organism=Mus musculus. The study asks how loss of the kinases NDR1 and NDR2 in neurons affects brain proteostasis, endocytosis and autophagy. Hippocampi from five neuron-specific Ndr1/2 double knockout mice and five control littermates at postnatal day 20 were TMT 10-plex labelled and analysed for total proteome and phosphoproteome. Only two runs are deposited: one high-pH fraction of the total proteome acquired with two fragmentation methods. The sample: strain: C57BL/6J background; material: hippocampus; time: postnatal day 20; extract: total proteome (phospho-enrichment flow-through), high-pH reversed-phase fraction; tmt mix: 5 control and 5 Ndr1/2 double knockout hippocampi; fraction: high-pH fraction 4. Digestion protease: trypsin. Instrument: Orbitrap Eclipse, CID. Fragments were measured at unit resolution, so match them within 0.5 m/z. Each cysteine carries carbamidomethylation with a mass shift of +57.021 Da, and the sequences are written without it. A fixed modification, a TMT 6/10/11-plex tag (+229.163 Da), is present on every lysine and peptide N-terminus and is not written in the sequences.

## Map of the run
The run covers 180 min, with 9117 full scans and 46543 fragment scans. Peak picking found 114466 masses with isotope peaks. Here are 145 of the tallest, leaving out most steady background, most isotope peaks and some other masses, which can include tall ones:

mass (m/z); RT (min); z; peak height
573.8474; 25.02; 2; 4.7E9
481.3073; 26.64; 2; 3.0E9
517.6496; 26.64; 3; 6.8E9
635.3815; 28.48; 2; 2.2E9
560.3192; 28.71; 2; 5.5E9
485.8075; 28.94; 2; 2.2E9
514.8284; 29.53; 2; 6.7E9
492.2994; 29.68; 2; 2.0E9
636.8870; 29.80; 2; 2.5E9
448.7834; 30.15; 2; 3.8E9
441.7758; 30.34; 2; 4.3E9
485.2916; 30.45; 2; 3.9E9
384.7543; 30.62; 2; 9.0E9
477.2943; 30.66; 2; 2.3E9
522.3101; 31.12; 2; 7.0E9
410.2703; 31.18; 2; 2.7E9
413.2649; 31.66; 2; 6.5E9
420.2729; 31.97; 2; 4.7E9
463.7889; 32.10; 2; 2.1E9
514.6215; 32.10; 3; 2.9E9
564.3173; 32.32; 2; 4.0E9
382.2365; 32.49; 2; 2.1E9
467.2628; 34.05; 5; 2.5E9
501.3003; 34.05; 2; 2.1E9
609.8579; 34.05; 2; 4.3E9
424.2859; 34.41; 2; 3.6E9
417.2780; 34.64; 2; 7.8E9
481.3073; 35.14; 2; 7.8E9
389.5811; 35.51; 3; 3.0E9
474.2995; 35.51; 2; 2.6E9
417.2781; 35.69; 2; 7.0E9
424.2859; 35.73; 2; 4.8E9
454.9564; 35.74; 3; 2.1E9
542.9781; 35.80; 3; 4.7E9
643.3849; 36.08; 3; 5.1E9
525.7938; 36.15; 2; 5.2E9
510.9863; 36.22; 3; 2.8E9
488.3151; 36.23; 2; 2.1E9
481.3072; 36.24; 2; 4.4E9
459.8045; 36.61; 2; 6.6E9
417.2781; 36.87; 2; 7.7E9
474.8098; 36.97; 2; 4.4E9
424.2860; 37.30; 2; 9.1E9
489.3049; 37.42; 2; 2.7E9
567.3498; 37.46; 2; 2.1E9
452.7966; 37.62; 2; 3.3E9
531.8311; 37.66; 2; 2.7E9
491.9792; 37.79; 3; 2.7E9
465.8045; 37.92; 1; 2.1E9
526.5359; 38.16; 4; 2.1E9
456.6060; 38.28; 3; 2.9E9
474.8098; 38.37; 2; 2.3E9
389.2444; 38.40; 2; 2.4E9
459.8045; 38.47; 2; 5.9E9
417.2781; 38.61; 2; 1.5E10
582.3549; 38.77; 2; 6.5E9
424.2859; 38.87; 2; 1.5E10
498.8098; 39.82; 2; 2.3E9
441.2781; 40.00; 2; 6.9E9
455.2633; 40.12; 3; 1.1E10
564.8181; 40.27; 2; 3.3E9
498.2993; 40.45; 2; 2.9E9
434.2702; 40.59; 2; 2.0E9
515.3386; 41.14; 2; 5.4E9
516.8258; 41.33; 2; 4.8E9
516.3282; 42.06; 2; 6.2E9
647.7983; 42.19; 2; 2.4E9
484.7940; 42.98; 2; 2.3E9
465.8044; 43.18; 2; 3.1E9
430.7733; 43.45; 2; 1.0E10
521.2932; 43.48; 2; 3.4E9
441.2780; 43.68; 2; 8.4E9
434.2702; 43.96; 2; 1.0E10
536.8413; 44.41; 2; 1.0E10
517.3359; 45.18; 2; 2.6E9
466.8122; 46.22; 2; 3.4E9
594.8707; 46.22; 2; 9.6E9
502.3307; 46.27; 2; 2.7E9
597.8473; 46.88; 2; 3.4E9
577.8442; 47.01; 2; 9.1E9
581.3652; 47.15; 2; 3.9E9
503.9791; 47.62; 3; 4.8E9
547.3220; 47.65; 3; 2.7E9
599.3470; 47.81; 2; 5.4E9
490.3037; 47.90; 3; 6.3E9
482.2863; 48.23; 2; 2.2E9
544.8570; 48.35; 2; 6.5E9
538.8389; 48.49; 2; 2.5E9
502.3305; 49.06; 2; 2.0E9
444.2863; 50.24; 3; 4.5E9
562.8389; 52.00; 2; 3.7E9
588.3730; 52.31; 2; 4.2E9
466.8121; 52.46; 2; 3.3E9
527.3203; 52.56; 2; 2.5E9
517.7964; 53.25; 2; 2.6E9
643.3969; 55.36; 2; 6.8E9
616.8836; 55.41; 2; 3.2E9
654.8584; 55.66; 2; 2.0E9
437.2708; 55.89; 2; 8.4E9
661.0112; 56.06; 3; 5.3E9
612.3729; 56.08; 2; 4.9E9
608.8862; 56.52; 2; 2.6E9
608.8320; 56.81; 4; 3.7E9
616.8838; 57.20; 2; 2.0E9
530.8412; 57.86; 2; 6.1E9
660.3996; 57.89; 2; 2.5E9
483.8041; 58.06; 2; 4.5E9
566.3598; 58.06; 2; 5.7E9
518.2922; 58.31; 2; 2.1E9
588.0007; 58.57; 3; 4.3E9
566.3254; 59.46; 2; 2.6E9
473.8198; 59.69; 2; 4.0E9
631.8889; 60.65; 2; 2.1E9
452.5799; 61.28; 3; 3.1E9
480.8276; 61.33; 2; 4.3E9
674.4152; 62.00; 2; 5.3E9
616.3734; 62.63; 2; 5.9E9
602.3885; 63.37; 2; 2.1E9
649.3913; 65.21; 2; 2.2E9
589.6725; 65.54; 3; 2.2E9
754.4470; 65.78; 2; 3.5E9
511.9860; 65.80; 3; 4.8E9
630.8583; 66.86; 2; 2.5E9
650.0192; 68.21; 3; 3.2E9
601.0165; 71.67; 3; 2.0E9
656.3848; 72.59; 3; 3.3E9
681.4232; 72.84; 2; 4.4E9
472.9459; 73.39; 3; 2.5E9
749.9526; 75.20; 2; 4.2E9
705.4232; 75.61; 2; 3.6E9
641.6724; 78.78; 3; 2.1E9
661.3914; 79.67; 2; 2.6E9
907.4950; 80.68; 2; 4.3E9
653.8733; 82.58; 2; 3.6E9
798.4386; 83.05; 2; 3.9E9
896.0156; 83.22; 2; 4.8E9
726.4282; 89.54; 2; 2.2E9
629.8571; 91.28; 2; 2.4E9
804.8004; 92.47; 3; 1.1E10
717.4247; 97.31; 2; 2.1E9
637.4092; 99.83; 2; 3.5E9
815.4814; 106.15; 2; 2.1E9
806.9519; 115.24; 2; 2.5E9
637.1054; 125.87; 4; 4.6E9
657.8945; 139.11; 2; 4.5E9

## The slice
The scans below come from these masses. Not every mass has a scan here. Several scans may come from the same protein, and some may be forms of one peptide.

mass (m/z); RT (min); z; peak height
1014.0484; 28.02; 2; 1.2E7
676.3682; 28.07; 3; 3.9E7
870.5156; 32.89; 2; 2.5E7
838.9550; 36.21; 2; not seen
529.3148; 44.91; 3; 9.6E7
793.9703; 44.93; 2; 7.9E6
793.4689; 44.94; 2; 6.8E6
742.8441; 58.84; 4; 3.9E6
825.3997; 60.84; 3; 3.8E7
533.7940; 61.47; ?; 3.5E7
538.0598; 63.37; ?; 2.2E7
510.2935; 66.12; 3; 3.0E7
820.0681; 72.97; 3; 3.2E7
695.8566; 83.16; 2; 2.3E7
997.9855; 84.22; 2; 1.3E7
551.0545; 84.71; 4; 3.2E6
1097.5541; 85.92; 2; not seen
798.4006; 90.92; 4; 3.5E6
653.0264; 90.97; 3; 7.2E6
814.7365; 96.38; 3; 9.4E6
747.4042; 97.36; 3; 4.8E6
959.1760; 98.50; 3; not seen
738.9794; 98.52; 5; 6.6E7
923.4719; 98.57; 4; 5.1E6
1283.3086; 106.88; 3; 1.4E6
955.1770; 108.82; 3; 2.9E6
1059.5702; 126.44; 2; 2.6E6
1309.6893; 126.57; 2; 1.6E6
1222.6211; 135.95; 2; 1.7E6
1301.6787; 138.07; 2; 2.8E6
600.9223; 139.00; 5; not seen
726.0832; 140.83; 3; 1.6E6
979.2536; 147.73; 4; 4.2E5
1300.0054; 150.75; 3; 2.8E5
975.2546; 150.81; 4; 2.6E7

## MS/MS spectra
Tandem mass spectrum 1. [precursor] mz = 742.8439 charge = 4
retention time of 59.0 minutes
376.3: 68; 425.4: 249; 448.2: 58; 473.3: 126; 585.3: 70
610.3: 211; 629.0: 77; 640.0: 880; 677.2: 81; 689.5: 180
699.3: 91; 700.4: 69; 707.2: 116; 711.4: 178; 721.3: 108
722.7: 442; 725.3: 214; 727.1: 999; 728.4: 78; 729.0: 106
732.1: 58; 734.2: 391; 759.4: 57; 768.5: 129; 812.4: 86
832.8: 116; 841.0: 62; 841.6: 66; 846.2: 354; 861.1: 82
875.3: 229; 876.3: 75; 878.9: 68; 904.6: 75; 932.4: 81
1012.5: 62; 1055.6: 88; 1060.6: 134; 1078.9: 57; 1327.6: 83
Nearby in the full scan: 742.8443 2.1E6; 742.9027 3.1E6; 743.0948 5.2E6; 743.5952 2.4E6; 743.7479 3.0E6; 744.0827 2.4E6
First choice: KFDGPCDPCQGSM(+15.99)SDLNHICR - firm
Source protein: Agrin (Agrn, A2ASQ1)
Fragment ions:
640.0 → b7++
734.2 → b2+
846.2 → y14++
425.4 → b3++
1060.6 → y18++
768.5 → b9++
707.2 → y18+++
832.8 → b10++
699.3 → y5+
812.4 → y6+
861.1 → b11++
932.4 → b20+++
904.6 → b12++
585.3 → y4+
878.9 → b19+++
1012.5 → b14-H2O++
448.2 → y3+
1078.9 → b15++

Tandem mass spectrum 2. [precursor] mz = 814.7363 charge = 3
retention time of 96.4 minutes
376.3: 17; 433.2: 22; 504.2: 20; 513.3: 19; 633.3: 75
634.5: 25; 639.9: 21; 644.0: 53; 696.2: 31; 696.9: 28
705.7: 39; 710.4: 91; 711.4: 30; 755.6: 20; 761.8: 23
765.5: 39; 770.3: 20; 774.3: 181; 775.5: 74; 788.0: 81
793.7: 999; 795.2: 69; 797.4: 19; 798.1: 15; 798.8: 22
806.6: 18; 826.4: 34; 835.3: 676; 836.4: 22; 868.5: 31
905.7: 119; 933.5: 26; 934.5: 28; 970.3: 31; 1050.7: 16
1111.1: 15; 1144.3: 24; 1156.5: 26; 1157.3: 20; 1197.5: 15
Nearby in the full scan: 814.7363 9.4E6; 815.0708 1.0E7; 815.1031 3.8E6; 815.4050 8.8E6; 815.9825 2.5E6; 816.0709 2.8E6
First choice: NM(+15.99)APDLRQDFNMMEQK - good
Source protein: Alpha-adducin (Add1, Q9QYC0)
Fragment ions:
835.3 → y11++
774.3 → b5+ or b11++
905.7 → b13++
633.3 → y3+
644.0 → b9++
1156.5 → y7+
634.5 → y3+ 13C
504.2 → y2+
1157.3 → y7+ 13C

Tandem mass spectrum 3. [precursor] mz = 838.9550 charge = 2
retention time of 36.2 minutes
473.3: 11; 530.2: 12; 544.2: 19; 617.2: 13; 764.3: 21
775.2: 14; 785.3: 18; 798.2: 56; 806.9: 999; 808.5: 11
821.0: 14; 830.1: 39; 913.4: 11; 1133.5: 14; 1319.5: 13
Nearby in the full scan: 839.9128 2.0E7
First choice: QGELQQM(+15.99)SGPK - good
Source protein: Ephexin-1 (Ngef, Q8CHT1)
Fragment ions:
830.1 → p-H2O++
764.3 → y5+
544.2 → b3+
785.3 → b5+
617.2 → y4+
530.2 → y3+
473.3 → y2+
913.4 → b6+

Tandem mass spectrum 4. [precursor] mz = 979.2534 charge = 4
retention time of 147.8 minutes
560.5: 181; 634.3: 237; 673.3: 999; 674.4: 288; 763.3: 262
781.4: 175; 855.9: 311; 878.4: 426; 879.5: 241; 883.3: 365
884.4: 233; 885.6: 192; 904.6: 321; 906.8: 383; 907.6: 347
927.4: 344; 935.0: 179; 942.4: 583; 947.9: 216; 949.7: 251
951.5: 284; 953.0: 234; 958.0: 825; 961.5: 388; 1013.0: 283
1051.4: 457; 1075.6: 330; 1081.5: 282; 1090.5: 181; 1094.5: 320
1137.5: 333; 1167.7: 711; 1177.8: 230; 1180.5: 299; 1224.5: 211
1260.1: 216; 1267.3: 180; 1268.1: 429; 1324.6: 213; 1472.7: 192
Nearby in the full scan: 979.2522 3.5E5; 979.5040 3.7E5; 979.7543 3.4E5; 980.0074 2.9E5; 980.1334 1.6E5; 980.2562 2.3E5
First choice: CGLLPISPEALSLGDVAYH(+15.99)DYHGILVDEEEK - speculative; CGLLPISPEALSLGDVAYHDYH(+15.99)GILVDEEEK - speculative; CGLLPISP(+15.99)EALSLGDVAYHDYHGILVDEEEK - speculative
Source protein: Alpha-adducin (Add1, Q9QYC0), if the peptide is right
Fragment ions for the leading candidate:
673.3 → b4+
1167.7 → y18++
1051.4 → b27+++
1268.1 → y20++
878.4 → y5+
906.8 → y22+++
883.3 → b6+ or y21+++
1137.5 → b29+++
904.6 → b23+++
1094.5 → b28+++
1180.5 → b30+++
674.4 → b4+ 13C
1013.0 → b26+++
1081.5 → y16++ or y27+++
763.3 → y4+
879.5 → y5+ 13C
634.3 → y3+
953.0 → b17-H2O++
1177.8 → b20++
1324.6 → y21++
1224.5 → y19++
1472.7 → y24++
1090.5 → y7+
560.5 → b3+

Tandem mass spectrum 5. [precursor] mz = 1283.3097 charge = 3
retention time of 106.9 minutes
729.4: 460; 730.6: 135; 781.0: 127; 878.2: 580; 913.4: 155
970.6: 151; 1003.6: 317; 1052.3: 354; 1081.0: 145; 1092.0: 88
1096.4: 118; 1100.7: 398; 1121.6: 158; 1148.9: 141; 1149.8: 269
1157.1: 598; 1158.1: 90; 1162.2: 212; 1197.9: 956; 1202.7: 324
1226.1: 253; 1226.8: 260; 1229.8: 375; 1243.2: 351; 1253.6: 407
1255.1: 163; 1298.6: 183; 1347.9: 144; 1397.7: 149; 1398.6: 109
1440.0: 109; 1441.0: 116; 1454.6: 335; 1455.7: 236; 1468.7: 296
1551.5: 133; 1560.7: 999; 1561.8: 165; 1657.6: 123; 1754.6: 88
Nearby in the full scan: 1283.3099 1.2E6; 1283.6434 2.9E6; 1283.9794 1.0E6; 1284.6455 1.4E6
First choice: ELSGLPSGPSVGSGPPPPPPGPPPPPISTSSGSDDSASR - good
Source protein: Adenylyl cyclase-associated protein 1 (Cap1, P40124)
Fragment ions:
1560.7 → y16+
1197.9 → y25++
878.2 → y18++
729.4 → b5+
1253.6 → b11+
1100.7 → y23++
1052.3 → y22++
1454.6 → b14+
1003.6 → y21++
1468.7 → y32++
1226.1 → y26++
1455.7 → b14+ 13C
1298.6 → y28++
1561.8 → y16+ 13C
913.4 → b7+
970.6 → b19++
1397.7 → b13+
1347.9 → y29++
1148.9 → y24++
730.6 → b5+ 13C
781.0 → y16++
1657.6 → y17+ or b34++
1096.4 → b22++
1441.0 → b29++
1398.6 → b13+ 13C
1092.0 → y23-NH3++ or y23-H2O++

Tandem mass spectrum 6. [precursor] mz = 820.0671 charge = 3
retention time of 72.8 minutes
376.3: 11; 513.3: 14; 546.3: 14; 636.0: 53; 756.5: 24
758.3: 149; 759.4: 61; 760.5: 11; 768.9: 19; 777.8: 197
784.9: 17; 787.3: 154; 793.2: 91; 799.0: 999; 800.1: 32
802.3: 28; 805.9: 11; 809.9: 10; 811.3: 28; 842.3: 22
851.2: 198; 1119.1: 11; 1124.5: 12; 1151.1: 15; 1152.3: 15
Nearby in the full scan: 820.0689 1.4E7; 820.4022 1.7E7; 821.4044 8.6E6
First choice: NMAPDLRQDFNM(+15.99)M(+15.99)EQK - good
Source protein: Alpha-adducin (Add1, Q9QYC0)
Fragment ions:
851.2 → y11++
758.3 → b5+
759.4 → b5+ 13C
636.0 → b9++
546.3 → b3+

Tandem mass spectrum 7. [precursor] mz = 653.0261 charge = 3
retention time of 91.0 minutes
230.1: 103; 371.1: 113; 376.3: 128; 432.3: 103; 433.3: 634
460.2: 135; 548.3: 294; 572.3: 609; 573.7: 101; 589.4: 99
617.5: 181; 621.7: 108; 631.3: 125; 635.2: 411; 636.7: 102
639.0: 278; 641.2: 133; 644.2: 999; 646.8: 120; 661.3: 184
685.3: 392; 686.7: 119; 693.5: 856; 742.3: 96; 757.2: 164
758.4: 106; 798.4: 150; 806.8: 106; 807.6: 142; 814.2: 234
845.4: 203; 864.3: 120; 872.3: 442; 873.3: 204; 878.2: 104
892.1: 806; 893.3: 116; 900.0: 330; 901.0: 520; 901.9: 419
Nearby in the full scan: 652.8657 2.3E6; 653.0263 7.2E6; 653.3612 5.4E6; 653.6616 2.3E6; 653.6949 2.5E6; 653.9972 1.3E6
First choice: NLDLLSQLNERQER - good
Source protein: Rab5 GDP/GTP exchange factor (Rabgef1, Q9JM13)
Fragment ions:
693.5 → y11++
892.1 → b13++
572.3 → b3+
685.3 → b4+ or b10++
814.2 → y6-NH3+
798.4 → b5+
807.6 → y13++
432.3 → y3+
636.7 → y10++

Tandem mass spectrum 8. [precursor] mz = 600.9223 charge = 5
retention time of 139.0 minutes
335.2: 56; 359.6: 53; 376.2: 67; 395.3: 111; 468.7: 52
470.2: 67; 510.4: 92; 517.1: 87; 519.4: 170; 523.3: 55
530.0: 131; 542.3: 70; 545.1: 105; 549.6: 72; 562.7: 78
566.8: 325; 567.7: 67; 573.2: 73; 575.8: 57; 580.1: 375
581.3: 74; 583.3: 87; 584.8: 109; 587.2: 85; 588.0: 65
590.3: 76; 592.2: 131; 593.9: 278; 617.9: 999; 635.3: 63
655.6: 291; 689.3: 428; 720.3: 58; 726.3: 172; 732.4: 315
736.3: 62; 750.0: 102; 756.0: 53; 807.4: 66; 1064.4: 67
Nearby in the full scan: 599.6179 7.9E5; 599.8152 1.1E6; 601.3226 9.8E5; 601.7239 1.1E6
First choice: EFETAETLLNSEVHM(+15.99)LLEHRK - firm
Source protein: DNA-directed RNA polymerase II subunit RPB4 (Polr2d, Q9D7M8)
Fragment ions:
617.9 → y13+++
689.3 → b10++ or y15+++
580.1 → y12+++
732.4 → y16+++
655.6 → y14+++
519.4 → b7++
376.2 → y1+
807.4 → b5+
635.3 → b3+
736.3 → b4+
335.2 → y3++
756.0 → y17+++

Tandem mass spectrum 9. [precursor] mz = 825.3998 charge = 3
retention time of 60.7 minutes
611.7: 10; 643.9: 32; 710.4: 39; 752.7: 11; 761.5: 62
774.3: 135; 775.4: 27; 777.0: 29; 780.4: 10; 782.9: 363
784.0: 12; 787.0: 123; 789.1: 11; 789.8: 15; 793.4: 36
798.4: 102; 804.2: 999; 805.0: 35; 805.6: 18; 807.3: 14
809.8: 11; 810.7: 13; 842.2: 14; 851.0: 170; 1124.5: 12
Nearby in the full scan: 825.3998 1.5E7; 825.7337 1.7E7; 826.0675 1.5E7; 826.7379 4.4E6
First choice: NM(+15.99)APDLRQDFNMM(+31.99)EQK - speculative; NM(+15.99)APDLRQDFNM(+31.99)MEQK - speculative
Source protein: Alpha-adducin (Add1, Q9QYC0), if the peptide is right
Fragment ions for the leading candidate:
851.0 → y11++
774.3 → b5+ or b11++

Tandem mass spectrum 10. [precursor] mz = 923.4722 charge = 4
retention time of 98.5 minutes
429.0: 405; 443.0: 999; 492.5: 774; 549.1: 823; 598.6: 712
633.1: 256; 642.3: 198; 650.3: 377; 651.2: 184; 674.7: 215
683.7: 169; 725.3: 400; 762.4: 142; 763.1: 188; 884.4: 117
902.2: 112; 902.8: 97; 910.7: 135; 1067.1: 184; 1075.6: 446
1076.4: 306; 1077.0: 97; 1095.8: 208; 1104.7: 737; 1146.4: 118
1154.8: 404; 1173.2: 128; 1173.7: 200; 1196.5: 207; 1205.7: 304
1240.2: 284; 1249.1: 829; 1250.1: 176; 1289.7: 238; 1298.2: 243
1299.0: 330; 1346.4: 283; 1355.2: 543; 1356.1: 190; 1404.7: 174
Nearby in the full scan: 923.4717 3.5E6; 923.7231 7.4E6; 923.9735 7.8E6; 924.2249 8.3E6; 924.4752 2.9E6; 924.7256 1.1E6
First choice: EYQPHVIVSTTGPNPFNTLTDRELEEYRR - good
Source protein: Alpha-adducin (Add1, Q9QYC0)
Fragment ions:
443.0 → b5++
1249.1 → y21++
549.1 → b7++
492.5 → b6++
598.6 → b8++
1075.6 → y17++
1154.8 → y19++
650.3 → b3+
1298.2 → y22++
642.3 → b9++
651.2 → b3+ 13C
1173.2 → b28+++
884.4 → b5+

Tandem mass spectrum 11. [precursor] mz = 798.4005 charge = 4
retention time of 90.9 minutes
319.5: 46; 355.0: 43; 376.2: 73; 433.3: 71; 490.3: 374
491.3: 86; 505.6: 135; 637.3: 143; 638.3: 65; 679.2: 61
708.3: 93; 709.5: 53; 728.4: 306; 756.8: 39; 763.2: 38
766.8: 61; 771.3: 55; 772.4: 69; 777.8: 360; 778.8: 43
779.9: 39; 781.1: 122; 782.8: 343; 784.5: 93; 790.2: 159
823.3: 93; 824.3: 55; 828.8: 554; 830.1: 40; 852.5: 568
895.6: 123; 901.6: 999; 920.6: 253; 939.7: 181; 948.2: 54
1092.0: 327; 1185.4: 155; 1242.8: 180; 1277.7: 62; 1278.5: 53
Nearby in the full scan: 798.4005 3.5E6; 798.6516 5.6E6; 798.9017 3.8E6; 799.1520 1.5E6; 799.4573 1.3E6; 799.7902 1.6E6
First choice: LDGSTSHQNLRVEDLSAEWDAM(+15.99)GGK - good
Source protein: Fibronectin type III and SPRY domain-containing protein 1 (Fsd1, Q7TPM6)
Fragment ions:
828.8 → b20+++
490.3 → y3+
1092.0 → b18++
728.4 → b18+++
790.2 → b19+++ or b6+
637.3 → y4+
505.6 → y7++
823.3 → y6+
708.3 → y5+
491.3 → y3+ 13C
376.2 → y1+
433.3 → y2+
772.4 → b6-H2O+
638.3 → y4+ 13C
1277.7 → b21++
824.3 → y6+ 13C
948.2 → b15++
709.5 → y5+ 13C
830.1 → y20+++

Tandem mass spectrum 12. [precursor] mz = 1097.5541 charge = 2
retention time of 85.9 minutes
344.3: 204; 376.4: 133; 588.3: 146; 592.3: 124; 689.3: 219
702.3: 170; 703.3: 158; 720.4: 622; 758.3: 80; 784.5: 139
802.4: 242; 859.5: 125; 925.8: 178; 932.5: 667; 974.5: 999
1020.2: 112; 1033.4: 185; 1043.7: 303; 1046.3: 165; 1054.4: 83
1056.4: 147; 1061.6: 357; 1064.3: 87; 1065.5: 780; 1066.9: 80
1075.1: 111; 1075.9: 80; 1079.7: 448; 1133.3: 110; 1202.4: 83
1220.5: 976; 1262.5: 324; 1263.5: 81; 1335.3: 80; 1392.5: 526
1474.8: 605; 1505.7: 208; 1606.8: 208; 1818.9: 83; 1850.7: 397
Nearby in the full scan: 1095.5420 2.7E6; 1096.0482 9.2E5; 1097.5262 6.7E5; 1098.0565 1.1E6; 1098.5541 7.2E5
First choice: NPFTLGDSSNPDQSEK - firm
Source protein: Zinc finger protein ZPR1 (Zpr1, Q62384)
Fragment ions:
974.5 → b7+
1220.5 → y9+
932.5 → y6+
720.4 → y4+
1474.8 → b12+
1392.5 → y11+
1850.7 → y15+
1061.6 → b8+
1262.5 → b10+
802.4 → b5+
689.3 → b4+
1505.7 → y12+
1606.8 → y13+
344.3 → b1+
1033.4 → a8+
925.8 → y15++
702.3 → y4-H2O+
1046.3 → y7+
588.3 → b3+
784.5 → b5-H2O+
376.4 → y1+
859.5 → b6+
592.3 → y3+
1133.3 → y8+
1818.9 → b15+
1202.4 → y9-H2O+
1263.5 → b10+ 13C
1335.3 → y10+

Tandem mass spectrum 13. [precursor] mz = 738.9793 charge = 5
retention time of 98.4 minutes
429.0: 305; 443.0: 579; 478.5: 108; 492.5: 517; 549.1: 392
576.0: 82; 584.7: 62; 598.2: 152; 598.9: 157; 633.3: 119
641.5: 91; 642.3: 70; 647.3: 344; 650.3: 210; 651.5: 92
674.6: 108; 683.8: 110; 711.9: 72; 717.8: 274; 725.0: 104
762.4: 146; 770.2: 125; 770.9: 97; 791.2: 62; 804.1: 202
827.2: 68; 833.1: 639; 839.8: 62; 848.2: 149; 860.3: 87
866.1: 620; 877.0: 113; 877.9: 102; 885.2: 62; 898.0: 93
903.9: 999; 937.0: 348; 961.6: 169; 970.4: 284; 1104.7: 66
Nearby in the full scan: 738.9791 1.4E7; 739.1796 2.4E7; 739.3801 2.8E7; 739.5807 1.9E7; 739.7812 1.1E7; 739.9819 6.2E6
The same neutral mass as scan 10, at another charge and at about the same time. Recurring here: that scan's b3+, b5++, b6++, b7++ and b8++.
First choice: EYQPHVIVSTTGPNPFNTLTDRELEEYRR - firm
Source protein: Alpha-adducin (Add1, Q9QYC0)
Fragment ions:
903.9 → y23+++
833.1 → y21+++
866.1 → y22+++
443.0 → b5++
492.5 → b6++
549.1 → b7++
647.3 → y15+++
970.4 → y15++
717.8 → y17+++
650.3 → b3+
804.1 → y20+++
598.2 → b8++
770.2 → y19+++
633.3 → b3-NH3+ or y9++
877.0 → b14++
576.0 → y8++
791.2 → y12++

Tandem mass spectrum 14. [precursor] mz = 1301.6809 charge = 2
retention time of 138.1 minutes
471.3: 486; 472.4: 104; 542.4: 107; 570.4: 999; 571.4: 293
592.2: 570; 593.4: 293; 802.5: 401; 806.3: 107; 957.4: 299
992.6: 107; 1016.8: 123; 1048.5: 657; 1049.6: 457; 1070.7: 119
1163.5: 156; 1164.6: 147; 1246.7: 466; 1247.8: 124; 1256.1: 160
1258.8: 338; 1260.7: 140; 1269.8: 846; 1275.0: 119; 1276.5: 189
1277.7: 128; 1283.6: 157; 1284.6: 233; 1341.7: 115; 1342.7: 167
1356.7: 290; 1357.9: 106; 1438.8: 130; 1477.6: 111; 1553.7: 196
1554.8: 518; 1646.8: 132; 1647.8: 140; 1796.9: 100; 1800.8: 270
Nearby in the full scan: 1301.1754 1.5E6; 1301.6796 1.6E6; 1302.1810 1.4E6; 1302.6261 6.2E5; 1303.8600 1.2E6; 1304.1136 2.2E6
First choice: QLVPQCGLTVIDLEVDGTCVR as its M+1 isotope - good
Source protein: Pyridoxal-dependent decarboxylase domain-containing protein 1 (Pdxdc1, Q99K01)
Fragment ions:
570.4 → b3+
1048.5 → y9+
592.2 → y5+
471.3 → b2+
1049.6 → y9+ 13C
593.4 → y5+ 13C
571.4 → b3+ 13C
1553.7 → b12+
1276.5 → y11+
1163.5 → y10+
1647.8 → y15+ 13C
1646.8 → y15+
1438.8 → b11+
1277.7 → y11+ 13C
1016.8 → y18++
542.4 → a3+
806.3 → y7+
472.4 → b2+ 13C

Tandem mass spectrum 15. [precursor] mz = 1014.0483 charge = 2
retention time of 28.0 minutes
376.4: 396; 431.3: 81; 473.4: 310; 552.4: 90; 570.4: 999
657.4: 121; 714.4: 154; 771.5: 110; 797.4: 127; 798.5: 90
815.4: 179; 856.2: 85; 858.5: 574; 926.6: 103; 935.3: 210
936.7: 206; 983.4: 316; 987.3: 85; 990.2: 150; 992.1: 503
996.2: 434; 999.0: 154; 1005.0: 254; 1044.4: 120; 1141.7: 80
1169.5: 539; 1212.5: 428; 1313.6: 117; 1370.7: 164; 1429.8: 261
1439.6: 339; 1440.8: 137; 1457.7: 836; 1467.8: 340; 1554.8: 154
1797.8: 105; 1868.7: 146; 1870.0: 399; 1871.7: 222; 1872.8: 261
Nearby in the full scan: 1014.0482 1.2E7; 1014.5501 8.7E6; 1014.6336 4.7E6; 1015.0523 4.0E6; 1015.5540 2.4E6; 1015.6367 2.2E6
First choice: SRSPGTPAGEGSGSPPK - firm
Source protein: Alpha-adducin (Add1, Q9QYC0)
Fragment ions:
570.4 → y3+
1457.7 → b14+
858.5 → y7+
1169.5 → b10+
1212.5 → y11+
376.4 → y1+
1467.8 → y14+
1439.6 → b14-H2O+
473.4 → y2+
1429.8 → a14+
1005.0 → p-H2O++
815.4 → b6+
1370.7 → y13+ or b13+
714.4 → y5+ or b5+
1554.8 → y15+ or b15+
1440.8 → b14-H2O+ 13C
797.4 → b6-H2O+
657.4 → b4+ or y4+
1044.4 → y9+
1313.6 → y12+ or b12+
552.4 → y3-H2O+
856.2 → y16++
987.3 → y8+
1141.7 → a10+

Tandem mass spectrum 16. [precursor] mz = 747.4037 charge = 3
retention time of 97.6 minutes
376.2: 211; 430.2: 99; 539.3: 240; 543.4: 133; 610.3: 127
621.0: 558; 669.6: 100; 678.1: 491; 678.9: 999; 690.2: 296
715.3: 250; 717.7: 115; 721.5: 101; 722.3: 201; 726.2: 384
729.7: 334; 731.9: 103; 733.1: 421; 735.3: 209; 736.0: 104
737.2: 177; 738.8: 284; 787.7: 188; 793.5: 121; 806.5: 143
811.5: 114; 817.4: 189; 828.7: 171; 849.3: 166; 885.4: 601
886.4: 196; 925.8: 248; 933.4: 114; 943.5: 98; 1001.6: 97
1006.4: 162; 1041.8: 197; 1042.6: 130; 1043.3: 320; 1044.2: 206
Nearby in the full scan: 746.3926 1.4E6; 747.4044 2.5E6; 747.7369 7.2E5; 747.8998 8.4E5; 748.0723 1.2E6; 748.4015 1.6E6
First choice: LLENADDREATYMLK - firm
Source protein: Ephexin-1 (Ngef, Q8CHT1)
Fragment ions:
885.4 → b6+
621.0 → y8++
678.1 → y9++
729.7 → b11++
376.2 → y1+
886.4 → b6+ 13C
828.7 → y12++
933.4 → b14++
736.0 → y10++

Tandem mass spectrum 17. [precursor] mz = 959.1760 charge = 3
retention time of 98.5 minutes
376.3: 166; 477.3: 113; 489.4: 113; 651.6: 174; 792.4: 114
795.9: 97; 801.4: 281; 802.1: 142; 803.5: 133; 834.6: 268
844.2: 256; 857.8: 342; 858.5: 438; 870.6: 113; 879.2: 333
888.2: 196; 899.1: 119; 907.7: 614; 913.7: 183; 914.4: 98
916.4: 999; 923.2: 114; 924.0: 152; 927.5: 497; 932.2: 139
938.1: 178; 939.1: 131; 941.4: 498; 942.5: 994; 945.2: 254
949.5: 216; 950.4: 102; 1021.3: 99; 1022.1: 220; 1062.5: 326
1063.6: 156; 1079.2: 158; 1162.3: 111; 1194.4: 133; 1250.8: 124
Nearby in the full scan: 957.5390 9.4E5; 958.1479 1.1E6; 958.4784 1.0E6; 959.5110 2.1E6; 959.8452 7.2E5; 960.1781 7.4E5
First choice: W(+15.99)RVENQENVSNLVIDDTELK - speculative
Source protein: Adenylyl cyclase-associated protein 1 (Cap1, P40124), if the peptide is right
Fragment ions:
907.7 → b13++
857.8 → b12++
1062.5 → y7+
801.4 → b11++
834.6 → y5+
949.5 → y6+
651.6 → b8++
376.3 → y1+
1079.2 → b16++
1063.6 → y7+ 13C
1194.4 → b18++
1250.8 → b19++
792.4 → b11-H2O++
489.4 → y2+
950.4 → y6+ 13C

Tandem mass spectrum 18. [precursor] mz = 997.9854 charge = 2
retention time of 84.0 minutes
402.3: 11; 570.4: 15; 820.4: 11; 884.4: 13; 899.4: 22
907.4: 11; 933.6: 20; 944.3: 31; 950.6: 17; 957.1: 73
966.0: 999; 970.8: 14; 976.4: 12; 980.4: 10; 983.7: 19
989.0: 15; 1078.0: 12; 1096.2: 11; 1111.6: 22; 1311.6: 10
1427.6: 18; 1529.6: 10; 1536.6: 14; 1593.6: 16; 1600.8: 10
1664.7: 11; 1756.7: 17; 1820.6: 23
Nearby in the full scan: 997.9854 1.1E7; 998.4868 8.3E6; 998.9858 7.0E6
First choice: TAGPQSQVLCGVM(+15.99)MDR - tentative; TAGPQSQVLCGVMM(+15.99)DR - tentative
Source protein: Alpha-adducin (Add1, Q9QYC0)
Fragment ions for the leading candidate:
1820.6 → b15+
899.4 → b7+
1111.6 → b9+
1427.6 → b12+

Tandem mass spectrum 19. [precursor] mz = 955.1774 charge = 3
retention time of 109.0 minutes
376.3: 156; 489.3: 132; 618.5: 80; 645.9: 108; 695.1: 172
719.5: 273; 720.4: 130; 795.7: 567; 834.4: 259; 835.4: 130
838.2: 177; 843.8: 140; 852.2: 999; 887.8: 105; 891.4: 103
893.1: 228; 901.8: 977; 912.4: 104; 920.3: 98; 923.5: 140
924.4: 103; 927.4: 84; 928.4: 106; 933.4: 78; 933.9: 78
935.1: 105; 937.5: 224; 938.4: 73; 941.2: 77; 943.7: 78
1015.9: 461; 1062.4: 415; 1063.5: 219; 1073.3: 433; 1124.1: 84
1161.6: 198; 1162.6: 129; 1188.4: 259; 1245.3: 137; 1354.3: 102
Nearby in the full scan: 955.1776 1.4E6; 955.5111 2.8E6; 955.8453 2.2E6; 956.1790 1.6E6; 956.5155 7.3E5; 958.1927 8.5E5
First choice: W(+3.99)RVENQENVSNLVIDDTELK - speculative
Source protein: Adenylyl cyclase-associated protein 1 (Cap1, P40124), if the peptide is right
Fragment ions:
852.2 → b12++
901.8 → b13++
795.7 → b11++
1015.9 → b15++
1073.3 → b16++
1062.4 → y7+
719.5 → y4+
1188.4 → b18++
834.4 → y5+
1063.5 → y7+ 13C
1161.6 → y8+
695.1 → y10++ or b9++
376.3 → y1+
489.3 → y2+
720.4 → y4+ 13C
835.4 → y5+ 13C
1162.6 → y8+ 13C
1124.1 → b17++
618.5 → y3+

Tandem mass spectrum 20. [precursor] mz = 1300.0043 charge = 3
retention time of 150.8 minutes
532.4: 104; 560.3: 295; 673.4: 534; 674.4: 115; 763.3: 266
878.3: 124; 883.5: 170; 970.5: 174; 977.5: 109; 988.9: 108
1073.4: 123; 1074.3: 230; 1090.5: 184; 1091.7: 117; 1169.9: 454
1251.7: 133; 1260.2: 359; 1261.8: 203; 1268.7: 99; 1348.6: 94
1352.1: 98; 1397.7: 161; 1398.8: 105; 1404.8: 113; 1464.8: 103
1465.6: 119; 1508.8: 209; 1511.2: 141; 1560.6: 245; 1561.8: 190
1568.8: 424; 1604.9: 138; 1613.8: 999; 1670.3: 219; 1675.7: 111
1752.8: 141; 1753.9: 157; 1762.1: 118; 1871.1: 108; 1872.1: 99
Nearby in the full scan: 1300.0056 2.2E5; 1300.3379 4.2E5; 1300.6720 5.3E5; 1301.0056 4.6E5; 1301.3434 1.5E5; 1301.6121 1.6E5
First choice: CGLLPISPEALSLGDVAYHDYHGILVDEEEK - firm
Source protein: Alpha-adducin (Add1, Q9QYC0)
Fragment ions:
1613.8 → y27++
673.4 → b4+
1169.9 → b20++
560.3 → b3+
763.3 → y4+
1560.6 → y11+
1670.3 → y28++
1561.8 → y11+ 13C
1090.5 → y7+
970.5 → b7+
883.5 → b6+
1397.7 → y10+
1753.9 → b15+ 13C
1511.2 → b26++
1752.8 → b15+
878.3 → y5+
1073.4 → y16++ or y7-NH3+
1762.1 → b30++
674.4 → b4+ 13C
1404.8 → b24++
1675.7 → y12+
977.5 → y6+
1398.8 → y10+ 13C
532.4 → a3+
1464.8 → y24++
1352.1 → y22++
1348.6 → b23++

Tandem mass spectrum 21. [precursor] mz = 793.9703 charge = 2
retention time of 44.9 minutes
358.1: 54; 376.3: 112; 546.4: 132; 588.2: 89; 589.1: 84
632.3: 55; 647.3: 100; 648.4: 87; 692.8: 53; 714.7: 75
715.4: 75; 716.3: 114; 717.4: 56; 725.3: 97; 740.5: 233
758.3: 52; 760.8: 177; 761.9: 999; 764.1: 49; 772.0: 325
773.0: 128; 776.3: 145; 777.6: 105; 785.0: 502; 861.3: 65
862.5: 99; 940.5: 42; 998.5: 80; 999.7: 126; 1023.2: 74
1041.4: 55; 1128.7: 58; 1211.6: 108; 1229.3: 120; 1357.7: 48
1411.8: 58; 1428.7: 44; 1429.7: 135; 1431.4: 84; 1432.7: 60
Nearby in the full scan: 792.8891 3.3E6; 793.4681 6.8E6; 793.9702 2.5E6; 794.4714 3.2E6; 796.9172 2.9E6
First choice: QTEHTLTGLK as its M+1 isotope - firm
Source protein: Fibronectin type III and SPRY domain-containing protein 1 (Fsd1, Q7TPM6)
Fragment ions:
546.4 → y3+
376.3 → y1+
1211.6 → y9-NH3+
647.3 → y4+
725.3 → b4+
588.2 → b3+
998.5 → y7+
861.3 → y6+
358.1 → b1+

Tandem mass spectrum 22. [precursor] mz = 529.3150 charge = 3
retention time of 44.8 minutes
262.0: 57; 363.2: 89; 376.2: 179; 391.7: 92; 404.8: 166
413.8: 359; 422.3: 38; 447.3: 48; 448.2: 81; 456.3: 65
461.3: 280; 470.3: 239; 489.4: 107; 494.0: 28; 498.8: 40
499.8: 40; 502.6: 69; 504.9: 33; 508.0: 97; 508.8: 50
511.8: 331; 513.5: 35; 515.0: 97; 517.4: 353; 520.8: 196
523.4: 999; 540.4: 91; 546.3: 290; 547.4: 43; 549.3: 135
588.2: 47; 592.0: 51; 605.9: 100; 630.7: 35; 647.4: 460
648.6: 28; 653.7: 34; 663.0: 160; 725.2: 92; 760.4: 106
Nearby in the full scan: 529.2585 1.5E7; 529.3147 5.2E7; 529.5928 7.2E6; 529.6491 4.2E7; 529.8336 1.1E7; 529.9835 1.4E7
First choice: QTEHTLTGLK - firm
Source protein: Fibronectin type III and SPRY domain-containing protein 1 (Fsd1, Q7TPM6)
Fragment ions:
523.4 → p-H2O+++
647.4 → y4+
413.8 → b5++
511.8 → b7-H2O++
546.3 → y3+
461.3 → b6-H2O++
470.3 → b6++
520.8 → b7++
376.2 → y1+
549.3 → b8++
489.4 → y2+
760.4 → y5+
605.9 → b9++ or y9-H2O++
725.2 → b4+
540.4 → b8-H2O++
363.2 → b4++
588.2 → b3+
547.4 → y3+ 13C

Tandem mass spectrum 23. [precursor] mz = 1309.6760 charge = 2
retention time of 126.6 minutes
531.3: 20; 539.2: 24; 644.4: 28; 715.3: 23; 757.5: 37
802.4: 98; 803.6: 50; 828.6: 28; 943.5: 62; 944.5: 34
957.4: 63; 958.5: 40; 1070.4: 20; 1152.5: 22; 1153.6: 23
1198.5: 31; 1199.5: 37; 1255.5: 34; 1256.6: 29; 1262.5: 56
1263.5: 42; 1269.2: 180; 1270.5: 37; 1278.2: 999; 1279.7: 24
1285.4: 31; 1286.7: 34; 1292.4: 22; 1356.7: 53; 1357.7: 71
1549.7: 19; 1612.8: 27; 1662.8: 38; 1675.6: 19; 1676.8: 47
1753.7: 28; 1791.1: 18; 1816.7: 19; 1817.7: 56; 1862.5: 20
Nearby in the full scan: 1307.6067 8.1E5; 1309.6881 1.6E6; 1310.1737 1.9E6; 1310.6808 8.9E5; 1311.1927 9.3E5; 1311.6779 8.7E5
First choice: LSPWEDLSQAPTM(+15.99)DSPLEK - good
Source protein: Phospholipid phosphatase-related protein type 2 (Plppr2, Q8VCY8)
Fragment ions:
802.4 → y5+
957.4 → b6+
1262.5 → y9+
1356.7 → b10+
1263.5 → y9+ 13C
958.5 → b6+ 13C
1285.4 → b9+
715.3 → y4+
1070.4 → b7+
1816.7 → b14+

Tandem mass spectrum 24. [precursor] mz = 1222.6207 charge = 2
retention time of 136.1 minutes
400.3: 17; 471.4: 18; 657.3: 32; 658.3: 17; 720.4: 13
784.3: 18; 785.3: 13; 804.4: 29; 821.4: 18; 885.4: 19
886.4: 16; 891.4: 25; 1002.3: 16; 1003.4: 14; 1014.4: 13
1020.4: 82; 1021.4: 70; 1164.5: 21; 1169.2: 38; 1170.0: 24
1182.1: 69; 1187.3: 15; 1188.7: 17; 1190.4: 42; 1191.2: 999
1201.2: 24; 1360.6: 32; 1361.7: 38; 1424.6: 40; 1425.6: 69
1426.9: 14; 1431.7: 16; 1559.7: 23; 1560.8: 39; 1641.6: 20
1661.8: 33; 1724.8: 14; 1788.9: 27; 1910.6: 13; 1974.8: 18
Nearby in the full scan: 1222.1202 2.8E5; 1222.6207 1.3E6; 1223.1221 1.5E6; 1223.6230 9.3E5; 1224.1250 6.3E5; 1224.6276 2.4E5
First choice: AVAGEFSEPVTLETPAFM(+15.99)FR - good
Source protein: Fibronectin type III and SPRY domain-containing protein 1 (Fsd1, Q7TPM6)
Fragment ions:
1020.4 → b8+
1424.6 → y12+
657.3 → b5+
804.4 → b6+
891.4 → b7+
1559.7 → b13+
885.4 → y7+
784.3 → y6+
658.3 → b5+ 13C
1014.4 → y8+

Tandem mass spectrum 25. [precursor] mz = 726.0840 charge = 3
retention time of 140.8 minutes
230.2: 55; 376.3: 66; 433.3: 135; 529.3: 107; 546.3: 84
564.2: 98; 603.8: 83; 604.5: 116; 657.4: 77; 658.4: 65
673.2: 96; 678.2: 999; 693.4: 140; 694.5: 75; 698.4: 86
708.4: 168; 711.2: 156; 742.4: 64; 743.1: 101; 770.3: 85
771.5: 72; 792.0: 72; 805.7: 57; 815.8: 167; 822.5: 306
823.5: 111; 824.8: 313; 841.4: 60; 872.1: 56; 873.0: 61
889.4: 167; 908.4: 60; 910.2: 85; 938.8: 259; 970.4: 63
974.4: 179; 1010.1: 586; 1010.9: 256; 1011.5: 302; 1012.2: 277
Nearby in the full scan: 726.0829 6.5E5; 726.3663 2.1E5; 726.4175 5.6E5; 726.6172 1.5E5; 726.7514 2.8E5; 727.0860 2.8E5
First choice: AVEGAIAERIDEFIGK - firm
Source protein: Zinc finger protein ZPR1 (Zpr1, Q62384)
Fragment ions:
678.2 → b11++
824.8 → y13++
822.5 → y5+
938.8 → y15++
889.4 → y14++
693.4 → y4+
433.3 → y2+
529.3 → b3+
564.2 → b9++
770.3 → b6+
546.3 → y3+
603.8 → y8++
657.4 → b5+
694.5 → y4+ 13C
376.3 → y1+
970.4 → b8+
841.4 → b7+

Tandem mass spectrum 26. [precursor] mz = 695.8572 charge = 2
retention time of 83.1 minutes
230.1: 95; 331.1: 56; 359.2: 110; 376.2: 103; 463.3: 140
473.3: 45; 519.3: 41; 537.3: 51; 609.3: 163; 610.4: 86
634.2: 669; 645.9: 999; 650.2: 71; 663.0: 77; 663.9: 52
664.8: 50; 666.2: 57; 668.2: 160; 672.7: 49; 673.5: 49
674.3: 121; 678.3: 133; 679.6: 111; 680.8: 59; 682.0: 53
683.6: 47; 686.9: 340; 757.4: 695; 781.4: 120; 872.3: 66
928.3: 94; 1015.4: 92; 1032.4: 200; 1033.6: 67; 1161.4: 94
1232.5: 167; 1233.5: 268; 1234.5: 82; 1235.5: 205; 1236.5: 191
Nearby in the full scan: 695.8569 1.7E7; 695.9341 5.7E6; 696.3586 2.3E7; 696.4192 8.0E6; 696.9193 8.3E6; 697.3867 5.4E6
First choice: ECDFFSK - firm
Source protein: Bridge-like lipid transfer protein family member 3B (Bltp3b, A2RSJ4)
Fragment ions:
757.4 → y4+
634.2 → b3+
686.9 → p-H2O++
1032.4 → y6+
463.3 → y2+
781.4 → b4+
359.2 → b1+
376.2 → y1+
928.3 → b5+
1015.4 → b6+
610.4 → y3+
1033.6 → y6+ 13C
872.3 → y5+
331.1 → a1+
519.3 → b2+

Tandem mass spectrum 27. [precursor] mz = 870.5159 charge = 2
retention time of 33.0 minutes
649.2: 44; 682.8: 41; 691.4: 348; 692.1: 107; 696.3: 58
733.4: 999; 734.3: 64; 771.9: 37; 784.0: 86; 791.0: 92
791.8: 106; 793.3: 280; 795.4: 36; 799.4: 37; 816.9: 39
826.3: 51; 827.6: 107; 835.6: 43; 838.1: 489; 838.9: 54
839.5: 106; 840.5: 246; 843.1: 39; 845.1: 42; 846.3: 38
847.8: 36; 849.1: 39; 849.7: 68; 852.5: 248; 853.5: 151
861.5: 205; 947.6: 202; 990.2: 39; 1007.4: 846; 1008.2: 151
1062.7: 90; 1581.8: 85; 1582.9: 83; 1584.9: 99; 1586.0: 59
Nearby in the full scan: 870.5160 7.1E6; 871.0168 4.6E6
First choice: EYRDVDKK - fair
Source protein: Adenylyl cyclase-associated protein 1 (Cap1, P40124), if the peptide is right
Fragment ions:
733.4 → y2+
1007.4 → b6+
691.4 → y7++
793.3 → b4+
861.5 → p-H2O++
947.6 → y4+
1008.2 → b6+ 13C
1062.7 → y5+
734.3 → y2+ 13C

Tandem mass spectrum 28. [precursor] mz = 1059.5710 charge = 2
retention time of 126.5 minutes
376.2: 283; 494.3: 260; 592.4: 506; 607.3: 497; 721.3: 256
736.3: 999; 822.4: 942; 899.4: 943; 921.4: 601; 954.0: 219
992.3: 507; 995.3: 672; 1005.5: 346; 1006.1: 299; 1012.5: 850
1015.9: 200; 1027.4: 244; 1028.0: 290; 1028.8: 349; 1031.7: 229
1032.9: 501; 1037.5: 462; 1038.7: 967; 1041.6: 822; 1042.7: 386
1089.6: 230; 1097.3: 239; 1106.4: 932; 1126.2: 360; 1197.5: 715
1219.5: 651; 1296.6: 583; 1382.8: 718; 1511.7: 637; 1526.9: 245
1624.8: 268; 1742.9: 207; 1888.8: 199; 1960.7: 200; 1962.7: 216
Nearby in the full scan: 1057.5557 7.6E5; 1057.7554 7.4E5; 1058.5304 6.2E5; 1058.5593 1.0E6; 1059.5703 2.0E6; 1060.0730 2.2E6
First choice: TYIEYLNAVTESEK - firm
Source protein: a variant or close relative of Agrin (Agrn, A2ASQ1)
Fragment ions:
736.3 → b4+
899.4 → b5+
822.4 → y5+
1106.4 → y8+
1012.5 → b6+
1382.8 → y10+
1197.5 → b8+
1219.5 → y9+
1511.7 → y11+
921.4 → y6+
1296.6 → b9+
992.3 → y7+
592.4 → y3+
607.3 → b3+
376.2 → y1+
1624.8 → y12+
494.3 → b2+
721.3 → y4+
1526.9 → b11+
1742.9 → b13+

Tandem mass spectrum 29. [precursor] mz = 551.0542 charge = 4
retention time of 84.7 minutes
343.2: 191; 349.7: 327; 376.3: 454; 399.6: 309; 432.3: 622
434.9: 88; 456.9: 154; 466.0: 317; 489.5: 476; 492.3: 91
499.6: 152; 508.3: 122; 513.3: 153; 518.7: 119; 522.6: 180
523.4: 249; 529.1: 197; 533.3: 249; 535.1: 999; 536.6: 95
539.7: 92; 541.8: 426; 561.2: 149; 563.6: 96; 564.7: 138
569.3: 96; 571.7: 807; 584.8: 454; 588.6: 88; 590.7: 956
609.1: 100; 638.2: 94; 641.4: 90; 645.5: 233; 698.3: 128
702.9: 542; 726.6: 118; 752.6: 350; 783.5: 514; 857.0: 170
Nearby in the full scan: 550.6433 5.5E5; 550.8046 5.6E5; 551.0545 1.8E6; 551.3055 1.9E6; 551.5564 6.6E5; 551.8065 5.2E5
First choice: SDEHVDIRVDGLM(+15.99)LK - firm
Source protein: Bridge-like lipid transfer protein family member 3B (Bltp3b, A2RSJ4)
Fragment ions:
571.7 → b13+++
432.3 → b2+
702.9 → y10++
783.5 → b12++
489.5 → y2+
376.3 → y1+
752.6 → y11++
349.7 → b4++
466.0 → b10+++
399.6 → b5++
533.3 → a3+
645.5 → y9++
857.0 → b13++
456.9 → b6++
513.3 → b7++
561.2 → b3+
698.3 → b4+ or b10++

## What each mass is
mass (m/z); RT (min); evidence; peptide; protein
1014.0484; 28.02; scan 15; SRSPGTPAGEGSGSPPK; Add1
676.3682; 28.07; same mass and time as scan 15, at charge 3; SRSPGTPAGEGSGSPPK; Add1
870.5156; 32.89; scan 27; EYRDVDKK (uncertain); Cap1, if the peptide is right
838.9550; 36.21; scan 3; QGELQQM(+15.99)SGPK; Ngef
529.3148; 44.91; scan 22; QTEHTLTGLK; Fsd1
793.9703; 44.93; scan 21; QTEHTLTGLK as its M+1 isotope; Fsd1
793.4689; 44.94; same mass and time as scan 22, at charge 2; QTEHTLTGLK; Fsd1
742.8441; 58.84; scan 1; KFDGPCDPCQGSM(+15.99)SDLNHICR; Agrn
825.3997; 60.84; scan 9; NM(+15.99)APDLRQDFNMM(+31.99)EQK (only a guess); Add1, if the peptide is right
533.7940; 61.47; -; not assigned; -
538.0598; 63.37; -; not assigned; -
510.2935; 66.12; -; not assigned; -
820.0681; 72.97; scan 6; NMAPDLRQDFNM(+15.99)M(+15.99)EQK; Add1
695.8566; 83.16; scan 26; ECDFFSK; Bltp3b
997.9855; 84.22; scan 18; TAGPQSQVLCGVM(+15.99)MDR (site uncertain); Add1
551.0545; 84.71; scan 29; SDEHVDIRVDGLM(+15.99)LK; Bltp3b
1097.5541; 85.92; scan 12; NPFTLGDSSNPDQSEK; Zpr1
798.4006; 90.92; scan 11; LDGSTSHQNLRVEDLSAEWDAM(+15.99)GGK; Fsd1
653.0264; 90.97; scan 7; NLDLLSQLNERQER; Rabgef1
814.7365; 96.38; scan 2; NM(+15.99)APDLRQDFNMMEQK; Add1
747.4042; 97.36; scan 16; LLENADDREATYMLK; Ngef
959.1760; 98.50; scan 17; W(+15.99)RVENQENVSNLVIDDTELK (only a guess); Cap1, if the peptide is right
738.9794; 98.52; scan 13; EYQPHVIVSTTGPNPFNTLTDRELEEYRR; Add1
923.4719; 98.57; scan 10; EYQPHVIVSTTGPNPFNTLTDRELEEYRR; Add1
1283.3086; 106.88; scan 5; ELSGLPSGPSVGSGPPPPPPGPPPPPISTSSGSDDSASR; Cap1
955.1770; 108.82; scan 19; W(+3.99)RVENQENVSNLVIDDTELK (only a guess); Cap1, if the peptide is right
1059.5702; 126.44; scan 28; TYIEYLNAVTESEK; a variant or close relative of Agrn
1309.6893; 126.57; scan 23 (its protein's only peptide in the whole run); LSPWEDLSQAPTM(+15.99)DSPLEK; Plppr2 (rests on one peptide)
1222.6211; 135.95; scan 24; AVAGEFSEPVTLETPAFM(+15.99)FR; Fsd1
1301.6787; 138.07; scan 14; QLVPQCGLTVIDLEVDGTCVR as its M+1 isotope; Pdxdc1
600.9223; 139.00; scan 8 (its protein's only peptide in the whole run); EFETAETLLNSEVHM(+15.99)LLEHRK; Polr2d (rests on one peptide)
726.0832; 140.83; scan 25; AVEGAIAERIDEFIGK; Zpr1
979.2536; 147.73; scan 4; CGLLPISPEALSLGDVAYH(+15.99)DYHGILVDEEEK (only a guess); Add1, if the peptide is right
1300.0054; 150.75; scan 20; CGLLPISPEALSLGDVAYHDYHGILVDEEEK; Add1
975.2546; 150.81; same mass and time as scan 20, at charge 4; CGLLPISPEALSLGDVAYHDYHGILVDEEEK; Add1

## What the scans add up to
- Scans 1 and 28: 2 peptides of Agrin (Agrn, A2ASQ1) or of its close relatives.
- Scans 2, 6, 10, 13, 15, 18 and 20: 5 peptides of Alpha-adducin (Add1, Q9QYC0). These scans cover residues 40-55, 253-283, 353-369, 516-531 and 549-577 of its 735 residues. Scans 4 and 9 may belong here too.
- Scans 3 and 16: 2 peptides of Ephexin-1 (Ngef, Q8CHT1). These scans cover residues 493-503 and 568-582 of its 710 residues.
- Scans 11, 21, 22 and 24: 3 peptides of Fibronectin type III and SPRY domain-containing protein 1 (Fsd1, Q7TPM6). These scans cover residues 227-236 and 252-296 of its 496 residues.
- Scans 12 and 25: 2 peptides of Zinc finger protein ZPR1 (Zpr1, Q62384). These scans cover residues 166-181 and 368-383 of its 459 residues.
- Scans 26 and 29: 2 peptides of Bridge-like lipid transfer protein family member 3B (Bltp3b, A2RSJ4). These scans cover residues 567-581 and 632-638 of its 1457 residues.